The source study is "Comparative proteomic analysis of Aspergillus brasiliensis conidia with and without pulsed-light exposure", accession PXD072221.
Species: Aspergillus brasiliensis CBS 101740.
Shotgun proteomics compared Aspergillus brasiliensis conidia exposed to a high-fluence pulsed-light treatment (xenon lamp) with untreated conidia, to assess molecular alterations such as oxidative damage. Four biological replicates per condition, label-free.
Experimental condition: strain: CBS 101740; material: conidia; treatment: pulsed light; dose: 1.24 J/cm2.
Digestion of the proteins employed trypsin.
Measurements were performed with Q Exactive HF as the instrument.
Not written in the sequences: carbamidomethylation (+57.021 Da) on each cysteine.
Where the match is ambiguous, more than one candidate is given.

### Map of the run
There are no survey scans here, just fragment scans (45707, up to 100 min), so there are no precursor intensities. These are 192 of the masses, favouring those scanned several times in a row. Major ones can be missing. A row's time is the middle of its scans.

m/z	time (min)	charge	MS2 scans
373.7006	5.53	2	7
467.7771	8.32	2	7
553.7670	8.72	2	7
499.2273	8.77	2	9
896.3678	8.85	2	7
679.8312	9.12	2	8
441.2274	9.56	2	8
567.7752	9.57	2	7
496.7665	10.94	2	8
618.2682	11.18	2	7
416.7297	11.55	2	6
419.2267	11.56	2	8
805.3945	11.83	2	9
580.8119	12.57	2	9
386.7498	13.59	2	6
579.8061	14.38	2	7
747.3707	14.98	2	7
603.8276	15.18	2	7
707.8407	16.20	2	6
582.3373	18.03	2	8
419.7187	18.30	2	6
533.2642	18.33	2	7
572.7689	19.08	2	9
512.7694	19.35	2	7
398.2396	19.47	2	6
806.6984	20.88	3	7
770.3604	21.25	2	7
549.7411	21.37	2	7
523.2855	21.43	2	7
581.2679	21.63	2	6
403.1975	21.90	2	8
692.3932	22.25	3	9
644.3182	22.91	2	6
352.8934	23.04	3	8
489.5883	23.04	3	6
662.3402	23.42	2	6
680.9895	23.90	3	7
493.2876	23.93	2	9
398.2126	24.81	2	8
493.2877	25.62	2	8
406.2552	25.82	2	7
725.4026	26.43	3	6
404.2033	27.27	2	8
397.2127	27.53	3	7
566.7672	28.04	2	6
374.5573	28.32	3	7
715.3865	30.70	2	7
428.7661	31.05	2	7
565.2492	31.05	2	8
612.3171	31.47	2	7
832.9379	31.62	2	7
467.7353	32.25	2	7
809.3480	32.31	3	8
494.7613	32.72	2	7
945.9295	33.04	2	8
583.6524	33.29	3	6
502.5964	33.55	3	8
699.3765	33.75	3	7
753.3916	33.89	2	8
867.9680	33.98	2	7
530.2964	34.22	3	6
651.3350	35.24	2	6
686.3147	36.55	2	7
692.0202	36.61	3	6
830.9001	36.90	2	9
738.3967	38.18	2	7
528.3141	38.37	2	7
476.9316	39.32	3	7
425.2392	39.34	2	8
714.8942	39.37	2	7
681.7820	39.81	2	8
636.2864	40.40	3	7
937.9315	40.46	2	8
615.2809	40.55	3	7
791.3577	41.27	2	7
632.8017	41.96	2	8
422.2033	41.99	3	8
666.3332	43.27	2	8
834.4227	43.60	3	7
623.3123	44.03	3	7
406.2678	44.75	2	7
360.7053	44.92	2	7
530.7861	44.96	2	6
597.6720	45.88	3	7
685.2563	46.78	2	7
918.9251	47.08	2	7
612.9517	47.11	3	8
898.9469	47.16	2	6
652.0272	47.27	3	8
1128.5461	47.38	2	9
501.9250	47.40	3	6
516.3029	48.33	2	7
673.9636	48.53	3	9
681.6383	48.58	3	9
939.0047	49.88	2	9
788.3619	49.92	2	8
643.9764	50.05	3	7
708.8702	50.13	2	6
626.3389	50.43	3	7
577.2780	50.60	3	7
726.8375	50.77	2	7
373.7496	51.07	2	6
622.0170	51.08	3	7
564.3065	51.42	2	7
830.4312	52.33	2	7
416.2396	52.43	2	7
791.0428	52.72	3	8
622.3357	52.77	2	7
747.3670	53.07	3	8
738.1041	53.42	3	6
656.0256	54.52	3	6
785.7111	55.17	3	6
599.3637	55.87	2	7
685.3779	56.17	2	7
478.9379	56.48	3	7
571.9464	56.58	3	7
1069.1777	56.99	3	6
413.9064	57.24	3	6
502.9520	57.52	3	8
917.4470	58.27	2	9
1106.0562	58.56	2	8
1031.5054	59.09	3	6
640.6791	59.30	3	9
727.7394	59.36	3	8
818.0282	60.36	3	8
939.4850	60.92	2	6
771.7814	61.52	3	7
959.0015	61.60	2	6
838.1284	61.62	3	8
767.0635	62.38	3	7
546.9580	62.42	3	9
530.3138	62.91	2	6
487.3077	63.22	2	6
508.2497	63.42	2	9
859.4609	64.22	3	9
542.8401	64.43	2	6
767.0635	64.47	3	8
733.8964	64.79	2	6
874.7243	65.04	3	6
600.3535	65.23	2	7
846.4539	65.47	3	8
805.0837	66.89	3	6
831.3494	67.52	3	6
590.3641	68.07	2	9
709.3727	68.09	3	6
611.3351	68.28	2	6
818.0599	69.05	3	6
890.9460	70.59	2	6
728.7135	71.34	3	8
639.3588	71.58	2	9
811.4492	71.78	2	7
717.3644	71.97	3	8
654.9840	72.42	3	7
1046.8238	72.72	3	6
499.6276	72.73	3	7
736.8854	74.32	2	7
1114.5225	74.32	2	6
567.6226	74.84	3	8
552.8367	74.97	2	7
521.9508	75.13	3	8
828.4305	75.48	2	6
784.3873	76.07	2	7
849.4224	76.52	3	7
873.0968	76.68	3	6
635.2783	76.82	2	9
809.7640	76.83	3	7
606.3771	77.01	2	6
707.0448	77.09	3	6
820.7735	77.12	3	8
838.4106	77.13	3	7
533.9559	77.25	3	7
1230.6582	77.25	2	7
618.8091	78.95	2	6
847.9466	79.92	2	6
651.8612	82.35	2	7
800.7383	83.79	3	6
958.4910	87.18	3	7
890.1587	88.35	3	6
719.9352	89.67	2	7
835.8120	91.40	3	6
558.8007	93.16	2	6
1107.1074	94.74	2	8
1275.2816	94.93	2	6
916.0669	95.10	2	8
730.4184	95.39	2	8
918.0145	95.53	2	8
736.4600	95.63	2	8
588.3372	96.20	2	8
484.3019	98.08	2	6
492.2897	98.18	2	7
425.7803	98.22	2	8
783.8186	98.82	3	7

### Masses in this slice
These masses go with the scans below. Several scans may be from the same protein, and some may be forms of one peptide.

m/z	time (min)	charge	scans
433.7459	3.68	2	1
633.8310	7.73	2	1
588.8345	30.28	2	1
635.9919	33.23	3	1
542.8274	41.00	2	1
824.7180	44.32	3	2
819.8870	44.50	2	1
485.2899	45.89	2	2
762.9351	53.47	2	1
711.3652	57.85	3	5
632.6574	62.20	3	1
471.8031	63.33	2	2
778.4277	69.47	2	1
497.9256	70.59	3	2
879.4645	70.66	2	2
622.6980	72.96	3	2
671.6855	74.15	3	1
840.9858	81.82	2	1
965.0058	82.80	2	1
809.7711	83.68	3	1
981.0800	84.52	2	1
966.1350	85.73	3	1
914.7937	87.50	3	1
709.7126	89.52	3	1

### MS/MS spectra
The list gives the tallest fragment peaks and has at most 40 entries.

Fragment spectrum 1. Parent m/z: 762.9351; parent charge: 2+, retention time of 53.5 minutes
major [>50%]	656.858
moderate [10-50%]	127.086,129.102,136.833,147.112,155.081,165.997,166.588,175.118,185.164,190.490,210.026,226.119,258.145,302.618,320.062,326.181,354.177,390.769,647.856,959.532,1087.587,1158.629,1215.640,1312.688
First choice: LVPGAGATEIQLVEK (prob. 90%)
Source protein: CCT-theta (ASPBRDRAFT_43685, A0A1L9UGM3)
Marked peaks: internal PG-CO (127.086), y1-H2O (129.102), y1 (147.112), internal PG (155.081), a2 (185.164), internal PGA (226.119), y2-H2O (258.145), internal PGAGA (354.177), y13-H2O(2+) (647.856), y13(2+) (656.858), y8 (959.532), y10 (1087.587), y11 (1158.629), y12 (1215.640), y13 (1312.688)

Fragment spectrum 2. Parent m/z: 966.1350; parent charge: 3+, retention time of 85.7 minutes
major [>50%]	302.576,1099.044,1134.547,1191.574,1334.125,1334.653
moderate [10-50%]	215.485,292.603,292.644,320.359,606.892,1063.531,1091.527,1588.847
First choice: TQGDLNAAADILCELQVETFGSMTRR (prob. 60%)
Source protein: PCI domain-containing protein (ASPBRDRAFT_114670, A0A1L9V2S8), if the peptide is right
Marked peaks: y18(2+) (1063.531), y19(2+) (1099.044), y20(2+) (1134.547), y21(2+) (1191.574), y24(2+) (1334.125)

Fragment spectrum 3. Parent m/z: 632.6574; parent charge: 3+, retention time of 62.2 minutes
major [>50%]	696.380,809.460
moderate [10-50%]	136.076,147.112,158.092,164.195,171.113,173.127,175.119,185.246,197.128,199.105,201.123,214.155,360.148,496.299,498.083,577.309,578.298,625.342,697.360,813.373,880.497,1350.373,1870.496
First choice: TPGETPFTANALAELAHR (prob. 90%)
Source protein: Succinate-semialdehyde dehydrogenase (ASPBRDRAFT_44171, A0A1L9UHW1)
Marked peaks: y1-NH3 (158.092), a2 (171.113), y1 (175.119), b2 (199.105), y4 (496.299), y5 (625.342), y6 (696.380), y13-NH3(2+) (697.360), y7 (809.460), b8-H2O (813.373), y8 (880.497)

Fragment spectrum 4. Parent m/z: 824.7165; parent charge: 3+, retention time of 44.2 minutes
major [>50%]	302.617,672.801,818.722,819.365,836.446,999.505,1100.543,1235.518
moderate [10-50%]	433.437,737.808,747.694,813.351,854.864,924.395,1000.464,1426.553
First choice: VDENGRYTGENHTYALCGFIR (prob. 60%)
Source protein: 40S ribosomal protein S21 (ASPBRDRAFT_123495, A0A1L9UMB1), if the peptide is right
Marked peaks: precursor-H2O(3+) (818.722), y7 (836.446), y8 (999.505), y9 (1100.543), b11 (1235.518)

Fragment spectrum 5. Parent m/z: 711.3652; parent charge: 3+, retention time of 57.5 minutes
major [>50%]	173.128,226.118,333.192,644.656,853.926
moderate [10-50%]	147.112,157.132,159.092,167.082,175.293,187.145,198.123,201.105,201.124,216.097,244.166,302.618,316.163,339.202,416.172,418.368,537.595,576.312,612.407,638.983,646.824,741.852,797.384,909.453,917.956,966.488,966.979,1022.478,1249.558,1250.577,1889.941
First choice: unidentified

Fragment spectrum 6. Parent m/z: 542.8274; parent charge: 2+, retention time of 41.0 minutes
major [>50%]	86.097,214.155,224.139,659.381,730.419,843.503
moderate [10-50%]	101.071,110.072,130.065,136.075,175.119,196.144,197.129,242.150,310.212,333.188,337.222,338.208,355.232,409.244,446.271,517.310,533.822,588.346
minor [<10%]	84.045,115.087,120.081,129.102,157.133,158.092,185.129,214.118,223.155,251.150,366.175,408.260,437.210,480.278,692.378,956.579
First choice: QLIAAAAIGTR (prob. 99%)
Source protein: Inosine-5'-monophosphate dehydrogenase (ASPBRDRAFT_42584, A0A1L9UMC6)
Marked peaks: imm Q-NH3 (84.045), imm L/I (86.097), a1 (101.071), internal IA-CO (157.133), y1-NH3 (158.092), y1 (175.119), internal IA (185.129), internal AAA (214.118), a2 (214.155), b2-H2O (224.139), b2 (242.150), y3 (333.188), b3-H2O (337.222), b3-NH3 (338.208), b3 (355.232), b4-H2O (408.260), b4-NH3 (409.244), y4 (446.271), b5-NH3 (480.278), y5 (517.310), precursor-H2O(2+) (533.822), y6 (588.346), y7 (659.381), y8 (730.419), y9 (843.503), y10 (956.579)

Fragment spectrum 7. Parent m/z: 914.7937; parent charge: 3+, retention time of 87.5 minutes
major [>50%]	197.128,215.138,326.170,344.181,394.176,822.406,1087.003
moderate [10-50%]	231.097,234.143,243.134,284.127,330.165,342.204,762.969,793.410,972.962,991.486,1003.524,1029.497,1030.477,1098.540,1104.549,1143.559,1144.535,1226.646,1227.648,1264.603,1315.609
First choice: LTELLDLTEEETEKYISELVCSK (prob. 99%)
Source protein: PCI domain-containing protein (ASPBRDRAFT_114670, A0A1L9V2S8)
Marked peaks: b2-H2O (197.128), b2 (215.138), internal TE (231.097), y2 (234.143), internal EL (243.134), b3-H2O (326.170), internal DLT (330.165), internal LLD (342.204), b3 (344.181), y3 (394.176), y7 (822.406), y16(2+) (972.962), y17(2+) (1029.497), y18(2+) (1087.003), y9 (1098.540), y19(2+) (1143.559), y10 (1226.646), y10+i (1227.648), y21(2+) (1264.603)

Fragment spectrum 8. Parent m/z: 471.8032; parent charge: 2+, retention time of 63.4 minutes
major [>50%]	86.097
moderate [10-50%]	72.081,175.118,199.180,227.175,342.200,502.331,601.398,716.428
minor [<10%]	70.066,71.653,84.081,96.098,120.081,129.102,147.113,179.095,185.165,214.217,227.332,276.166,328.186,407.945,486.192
First choice: LLDVLLTR (prob. 99%)
Source protein: Uncharacterized protein (ASPBRDRAFT_44618, A0A1L9UFL2)
Marked peaks: imm V (72.081), imm L/I (86.097), y1 (175.118), a2 (199.180), b2 (227.175), y2 (276.166), internal LDV (328.186), b3 (342.200), y4 (502.331), y5 (601.398), y6 (716.428)

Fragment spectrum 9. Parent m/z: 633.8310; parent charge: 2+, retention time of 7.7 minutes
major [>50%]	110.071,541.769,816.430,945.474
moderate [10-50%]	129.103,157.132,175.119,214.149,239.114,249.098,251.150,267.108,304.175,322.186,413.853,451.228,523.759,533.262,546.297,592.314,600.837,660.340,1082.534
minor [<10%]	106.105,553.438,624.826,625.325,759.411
First choice: ALHEGVNNGTVR (prob. 99%)
Source protein: Inosine-5'-monophosphate dehydrogenase (ASPBRDRAFT_42584, A0A1L9UMC6)
Marked peaks: imm H (110.071), a2 (157.132), y1 (175.119), internal HE-CO (239.114), internal HE-H2O (249.098), internal LH (251.150), internal HE (267.108), b3-H2O (304.175), b3 (322.186), b4 (451.228), y10-NH3(2+) (533.262), y10(2+) (541.769), y5 (546.297), precursor-H2O(2+) (624.826), precursor-NH3(2+) (625.325), y6 (660.340), y7 (759.411), y8 (816.430), y9 (945.474), y10 (1082.534)

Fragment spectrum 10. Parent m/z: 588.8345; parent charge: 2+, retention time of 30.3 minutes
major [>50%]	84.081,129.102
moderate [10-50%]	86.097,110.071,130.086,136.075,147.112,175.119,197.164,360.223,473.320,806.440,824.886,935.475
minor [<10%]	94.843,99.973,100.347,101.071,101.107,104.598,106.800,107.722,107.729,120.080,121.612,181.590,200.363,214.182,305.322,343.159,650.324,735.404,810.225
First choice: KLEAFVENVK (prob. 99%)
Source protein: VWFA domain-containing protein (ASPBRDRAFT_132023, A0A1L9UBC7)
Marked peaks: imm K-NH3 (84.081), imm L/I (86.097), a1 (101.107), imm F (120.080), y1-H2O (129.102), y1-NH3 (130.086), y1 (147.112), internal VEN (343.159), y3 (360.223), y6 (735.404), y7 (806.440), y8 (935.475)

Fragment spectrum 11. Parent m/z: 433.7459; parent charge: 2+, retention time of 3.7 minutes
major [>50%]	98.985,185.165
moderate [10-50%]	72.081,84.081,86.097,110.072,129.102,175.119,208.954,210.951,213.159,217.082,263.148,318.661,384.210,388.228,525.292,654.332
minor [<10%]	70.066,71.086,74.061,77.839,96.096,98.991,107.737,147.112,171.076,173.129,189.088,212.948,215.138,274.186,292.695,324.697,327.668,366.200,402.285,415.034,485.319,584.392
First choice: VIEHNVR (prob. 99%)
Source protein: PCI domain-containing protein (ASPBRDRAFT_114670, A0A1L9V2S8)
Marked peaks: imm V (72.081), imm L/I (86.097), imm H (110.072), y1 (175.119), a2 (185.165), b2 (213.159), y4(2+) (263.148), y2 (274.186), y5-H2O(2+) (318.661), y5(2+) (327.668), y6(2+) (384.210), y3 (388.228), y4 (525.292), y5 (654.332)

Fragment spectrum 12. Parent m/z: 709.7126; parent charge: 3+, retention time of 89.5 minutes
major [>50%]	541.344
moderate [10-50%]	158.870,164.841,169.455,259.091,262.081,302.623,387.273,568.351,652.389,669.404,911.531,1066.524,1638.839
First choice: VWEELSDILEEIQPGVLR isolated at M+2 (prob. 60%)
Source protein: Uncharacterized protein (ASPBRDRAFT_44618, A0A1L9UFL2), if the peptide is right
Marked peaks: internal EE (259.091), y3 (387.273), y5 (541.344), y6-NH3 (652.389), y6 (669.404), y8 (911.531)

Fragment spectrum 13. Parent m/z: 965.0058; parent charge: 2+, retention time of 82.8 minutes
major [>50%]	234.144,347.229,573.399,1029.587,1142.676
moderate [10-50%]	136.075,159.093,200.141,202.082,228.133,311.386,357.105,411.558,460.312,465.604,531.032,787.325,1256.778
First choice: NSGDWNLLNDQVLLLSK (prob. 90%)
Source protein: PCI domain-containing protein (ASPBRDRAFT_114670, A0A1L9V2S8)
Marked peaks: imm W (159.093), internal NL-CO (200.141), b2 (202.082), internal NL (228.133), y2 (234.144), y3 (347.229), b4-NH3 (357.105), y4 (460.312), y5 (573.399), b7 (787.325), y9 (1029.587), y10 (1142.676)

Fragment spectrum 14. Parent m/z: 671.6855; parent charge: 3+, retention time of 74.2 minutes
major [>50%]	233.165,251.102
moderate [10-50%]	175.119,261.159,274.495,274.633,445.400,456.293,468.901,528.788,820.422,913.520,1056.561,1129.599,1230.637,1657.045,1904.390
First choice: FIIDFFTTDQSNKPIAR (prob. 90%)
Source protein: Uncharacterized protein (ASPBRDRAFT_178962, A0A1L9UH97)
Marked peaks: y1 (175.119), a2 (233.165), b2 (261.159), y4 (456.293), y8 (913.520), y10 (1129.599), y11 (1230.637)

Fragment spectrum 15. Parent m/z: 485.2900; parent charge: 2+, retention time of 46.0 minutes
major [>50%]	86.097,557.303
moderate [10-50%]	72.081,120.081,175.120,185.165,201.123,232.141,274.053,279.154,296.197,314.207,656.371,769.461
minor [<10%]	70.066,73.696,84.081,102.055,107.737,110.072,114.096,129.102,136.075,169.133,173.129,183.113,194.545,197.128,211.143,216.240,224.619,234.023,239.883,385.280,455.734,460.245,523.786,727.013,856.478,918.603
First choice: LSLVPVEGR (prob. 99%)
Source protein: PCI domain-containing protein (ASPBRDRAFT_114670, A0A1L9V2S8)
Marked peaks: imm P (70.066), imm V (72.081), imm L/I (86.097), imm E (102.055), internal VP-CO (169.133), a2 (173.129), y1 (175.120), b2-H2O (183.113), internal VP (197.128), b2 (201.123), y2 (232.141), y5(2+) (279.154), b3-H2O (296.197), b3 (314.207), y4 (460.245), y5 (557.303), y6 (656.371), y7 (769.461), y8 (856.478)

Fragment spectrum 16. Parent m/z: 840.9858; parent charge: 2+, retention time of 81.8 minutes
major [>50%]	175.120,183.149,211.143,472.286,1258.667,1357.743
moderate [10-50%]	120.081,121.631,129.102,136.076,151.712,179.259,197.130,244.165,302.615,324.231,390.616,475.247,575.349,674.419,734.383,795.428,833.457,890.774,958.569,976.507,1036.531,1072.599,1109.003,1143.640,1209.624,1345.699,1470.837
First choice: LPIVDANGNLVSLLSR (prob. 99%)
Source protein: Inosine-5'-monophosphate dehydrogenase (ASPBRDRAFT_42584, A0A1L9UMC6)
Marked peaks: y1 (175.120), a2 (183.149), b2 (211.143), b3 (324.231), y5 (575.349), y6 (674.419), y9 (958.569), y10 (1072.599), y11 (1143.640), y12 (1258.667), y13 (1357.743), y14 (1470.837)

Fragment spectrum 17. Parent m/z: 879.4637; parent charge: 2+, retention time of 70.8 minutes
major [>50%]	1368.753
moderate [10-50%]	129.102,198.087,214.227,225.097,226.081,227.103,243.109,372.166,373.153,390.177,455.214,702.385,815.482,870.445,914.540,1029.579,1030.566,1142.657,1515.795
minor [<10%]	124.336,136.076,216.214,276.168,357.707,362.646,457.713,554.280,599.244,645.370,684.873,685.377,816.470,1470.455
First choice: QNFPEIDVIGGNVVTR (prob. 99%)
Source protein: Inosine-5'-monophosphate dehydrogenase (ASPBRDRAFT_42584, A0A1L9UMC6)
Marked peaks: b2-H2O (225.097), b2-NH3 (226.081), internal PE (227.103), b2 (243.109), y2 (276.168), b3-H2O (372.166), b3-NH3 (373.153), b3 (390.177), internal PEID (455.214), internal PEIDV (554.280), b5-NH3 (599.244), y6 (645.370), y13(2+) (684.873), y13(2+)+i (685.377), y7 (702.385), y8 (815.482), precursor-H2O(2+) (870.445), y9 (914.540), y10 (1029.579), y11 (1142.657), y13 (1368.753), y14 (1515.795)

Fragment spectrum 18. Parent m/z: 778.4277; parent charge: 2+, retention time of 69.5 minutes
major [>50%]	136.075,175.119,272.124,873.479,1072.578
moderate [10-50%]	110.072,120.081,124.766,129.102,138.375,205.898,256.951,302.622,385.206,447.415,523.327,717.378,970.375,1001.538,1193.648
First choice: DGVLVAQGVAGSVLDR (prob. 90%)
Source protein: Inosine-5'-monophosphate dehydrogenase (ASPBRDRAFT_42584, A0A1L9UMC6)
Marked peaks: y1 (175.119), b3 (272.124), b4 (385.206), y7 (717.378), y9 (873.479), y10 (1001.538), y11 (1072.578)

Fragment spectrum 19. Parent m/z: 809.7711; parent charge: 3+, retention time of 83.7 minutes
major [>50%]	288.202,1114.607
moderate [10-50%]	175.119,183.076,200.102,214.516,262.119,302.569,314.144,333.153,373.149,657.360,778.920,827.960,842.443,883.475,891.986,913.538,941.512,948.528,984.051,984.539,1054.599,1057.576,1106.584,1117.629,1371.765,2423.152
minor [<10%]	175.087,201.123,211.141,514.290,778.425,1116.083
First choice: AQNFALQVLEGLEVDRLQDLR (prob. 99%)
Source protein: CCT-theta (ASPBRDRAFT_43685, A0A1L9UGM3)
Marked peaks: y1 (175.119), b2-NH3 (183.076), b2 (200.102), internal NF (262.119), y2 (288.202), b3 (314.144), internal NFA (333.153), y11(2+) (657.360), y13(2+) (778.425), y13(2+)+i (778.920), y14(2+) (827.960), b16-H2O(2+) (883.475), y15(2+) (891.986), y16(2+) (948.528), y17(2+) (984.051), y18(2+) (1057.576)

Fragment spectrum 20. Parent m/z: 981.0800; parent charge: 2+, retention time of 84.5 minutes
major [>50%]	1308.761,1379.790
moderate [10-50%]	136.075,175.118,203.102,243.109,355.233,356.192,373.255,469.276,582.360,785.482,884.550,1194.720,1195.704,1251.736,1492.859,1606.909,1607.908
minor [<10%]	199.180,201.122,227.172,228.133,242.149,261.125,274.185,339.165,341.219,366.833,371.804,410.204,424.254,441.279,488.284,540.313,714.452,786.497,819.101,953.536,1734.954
First choice: ILQNLAGGPNVVALLDVVR (prob. 99%)
Source protein: Casein kinase II subunit alpha (ASPBRDRAFT_30035, A0A1L9UIW5)
Marked peaks: y1 (175.118), a2 (199.180), b2 (227.172), internal NL (228.133), internal LQ (242.149), internal QN (243.109), y2 (274.185), b3 (355.233), internal LQN (356.192), y3 (373.255), a4 (441.279), b4 (469.276), y4 (488.284), b5 (582.360), y6 (714.452), y7 (785.482), y8 (884.550), y11 (1194.720), y12 (1251.736), y13 (1308.761), y14 (1379.790), y15 (1492.859), y16 (1606.909), y16+i (1607.908), y17 (1734.954)

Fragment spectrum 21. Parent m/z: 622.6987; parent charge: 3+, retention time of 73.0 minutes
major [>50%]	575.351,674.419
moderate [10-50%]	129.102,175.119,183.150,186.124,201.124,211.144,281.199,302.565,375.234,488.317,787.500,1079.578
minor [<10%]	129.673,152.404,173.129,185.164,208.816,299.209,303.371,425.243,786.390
Against scan 16, this peptide measures about 185.12 Da heavier. The peaks in common include scan 16's y1, y5 and y6.
First choice: GKLPIVDANGNLVSLLSR (prob. 90%)
Source protein: Inosine-5'-monophosphate dehydrogenase (ASPBRDRAFT_42584, A0A1L9UMC6)
Marked peaks: internal SL-CO (173.129), y1 (175.119), internal LP-CO (183.150), b2 (186.124), internal SL (201.124), internal LP (211.144), b3-H2O (281.199), b3 (299.209), y3 (375.234), y4 (488.317), y5 (575.351), y6 (674.419), y7 (787.500), b11 (1079.578)

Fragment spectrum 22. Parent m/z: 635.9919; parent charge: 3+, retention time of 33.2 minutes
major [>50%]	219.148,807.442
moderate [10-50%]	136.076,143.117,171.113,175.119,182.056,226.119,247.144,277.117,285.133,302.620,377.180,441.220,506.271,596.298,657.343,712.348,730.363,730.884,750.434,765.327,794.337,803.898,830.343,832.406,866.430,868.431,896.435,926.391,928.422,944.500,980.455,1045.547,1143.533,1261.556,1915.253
First choice: LGAGFEEGVTHGPVIHER isolated at M+1 (prob. 99%)
Source protein: Succinate-semialdehyde dehydrogenase (ASPBRDRAFT_44171, A0A1L9UHW1)
Marked peaks: a2 (143.117), b2 (171.113), y1 (175.119), y3 (441.220), y13(2+) (730.363), y14(2+) (803.898), y7 (807.442), y15(2+) (832.406), y17(2+) (896.435), y8 (944.500), y9 (1045.547)

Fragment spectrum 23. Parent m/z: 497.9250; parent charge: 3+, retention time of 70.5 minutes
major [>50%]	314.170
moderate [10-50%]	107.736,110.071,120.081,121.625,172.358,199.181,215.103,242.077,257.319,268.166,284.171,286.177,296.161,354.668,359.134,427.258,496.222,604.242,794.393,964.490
First choice: LIDWGLAEFYHK (prob. 65%)
Source protein: Casein kinase II subunit alpha (ASPBRDRAFT_30035, A0A1L9UIW5), if the peptide is right
Marked peaks: imm H (110.071), imm F (120.081), a2 (199.181), y2 (284.171), internal LAE-H2O (296.161), internal LAE (314.170), internal DWG (359.134), y6 (794.393), y8 (964.490)

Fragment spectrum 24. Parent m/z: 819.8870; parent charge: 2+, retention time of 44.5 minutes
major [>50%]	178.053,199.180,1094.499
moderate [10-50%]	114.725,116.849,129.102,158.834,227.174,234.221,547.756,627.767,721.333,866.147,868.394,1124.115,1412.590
First choice: LIGTCPEFSAADTEK (prob. 90%)
Source protein: Succinate-semialdehyde dehydrogenase (ASPBRDRAFT_44171, A0A1L9UHW1)
Marked peaks: y1-H2O (129.102), a2 (199.180), b2 (227.174), y10(2+) (547.756), y11(2+) (627.767), y7 (721.333), y8 (868.394), y10 (1094.499), y13 (1412.590)

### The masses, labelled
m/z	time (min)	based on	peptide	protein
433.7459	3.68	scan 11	VIEHNVR	PCI domain-containing protein (A0A1L9V2S8)
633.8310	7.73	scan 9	ALHEGVNNGTVR	Inosine-5'-monophosphate dehydrogenase (A0A1L9UMC6)
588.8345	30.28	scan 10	KLEAFVENVK	VWFA domain-containing protein (A0A1L9UBC7)
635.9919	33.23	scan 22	LGAGFEEGVTHGPVIHER isolated at M+1	Succinate-semialdehyde dehydrogenase (A0A1L9UHW1)
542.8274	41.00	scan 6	QLIAAAAIGTR	Inosine-5'-monophosphate dehydrogenase (A0A1L9UMC6)
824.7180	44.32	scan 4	VDENGRYTGENHTYALCGFIR (uncertain)	40S ribosomal protein S21 (A0A1L9UMB1), if the peptide is right
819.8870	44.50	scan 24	LIGTCPEFSAADTEK	Succinate-semialdehyde dehydrogenase (A0A1L9UHW1)
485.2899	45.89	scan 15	LSLVPVEGR	PCI domain-containing protein (A0A1L9V2S8)
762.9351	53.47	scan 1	LVPGAGATEIQLVEK	CCT-theta (A0A1L9UGM3)
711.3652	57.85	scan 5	not assigned	-
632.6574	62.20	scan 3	TPGETPFTANALAELAHR	Succinate-semialdehyde dehydrogenase (A0A1L9UHW1)
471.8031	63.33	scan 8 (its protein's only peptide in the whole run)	LLDVLLTR	Uncharacterized protein (A0A1L9UFL2) (rests on one peptide)
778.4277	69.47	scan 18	DGVLVAQGVAGSVLDR	Inosine-5'-monophosphate dehydrogenase (A0A1L9UMC6)
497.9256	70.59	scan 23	LIDWGLAEFYHK (uncertain)	Casein kinase II subunit alpha (A0A1L9UIW5), if the peptide is right
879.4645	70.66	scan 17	QNFPEIDVIGGNVVTR	Inosine-5'-monophosphate dehydrogenase (A0A1L9UMC6)
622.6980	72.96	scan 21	GKLPIVDANGNLVSLLSR	Inosine-5'-monophosphate dehydrogenase (A0A1L9UMC6)
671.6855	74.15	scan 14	FIIDFFTTDQSNKPIAR	Uncharacterized protein (A0A1L9UH97)
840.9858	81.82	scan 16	LPIVDANGNLVSLLSR	Inosine-5'-monophosphate dehydrogenase (A0A1L9UMC6)
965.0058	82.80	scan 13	NSGDWNLLNDQVLLLSK	PCI domain-containing protein (A0A1L9V2S8)
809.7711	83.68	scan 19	AQNFALQVLEGLEVDRLQDLR	CCT-theta (A0A1L9UGM3)
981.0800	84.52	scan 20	ILQNLAGGPNVVALLDVVR	Casein kinase II subunit alpha (A0A1L9UIW5)
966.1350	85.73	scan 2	TQGDLNAAADILCELQVETFGSMTRR (uncertain)	PCI domain-containing protein (A0A1L9V2S8), if the peptide is right
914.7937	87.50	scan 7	LTELLDLTEEETEKYISELVCSK	PCI domain-containing protein (A0A1L9V2S8)
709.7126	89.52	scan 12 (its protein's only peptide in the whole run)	VWEELSDILEEIQPGVLR isolated at M+2 (uncertain)	Uncharacterized protein (A0A1L9UFL2), if the peptide is right (rests on one peptide)

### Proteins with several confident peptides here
- Scans 1 and 19: 2 peptides of CCT-theta (ASPBRDRAFT_43685, A0A1L9UGM3). These scans cover residues 134-154 and 410-424 of its 569 residues.
- Scans 3, 22 and 24: 3 peptides of Succinate-semialdehyde dehydrogenase (ASPBRDRAFT_44171, A0A1L9UHW1). These scans cover residues 43-57, 186-203 and 326-343 of its 496 residues.
- Scans 6, 9, 16, 17, 18 and 21: 6 peptides of Inosine-5'-monophosphate dehydrogenase (ASPBRDRAFT_42584, A0A1L9UMC6). These scans cover residues 134-151, 171-181, 220-235, 376-391 and 419-430 of its 456 residues.
- Scans 7, 11, 13 and 15: 4 peptides of PCI domain-containing protein (ASPBRDRAFT_114670, A0A1L9V2S8). These scans cover residues 67-83, 320-328, 381-387 and 401-423 of its 488 residues. Scan 2 may belong here too.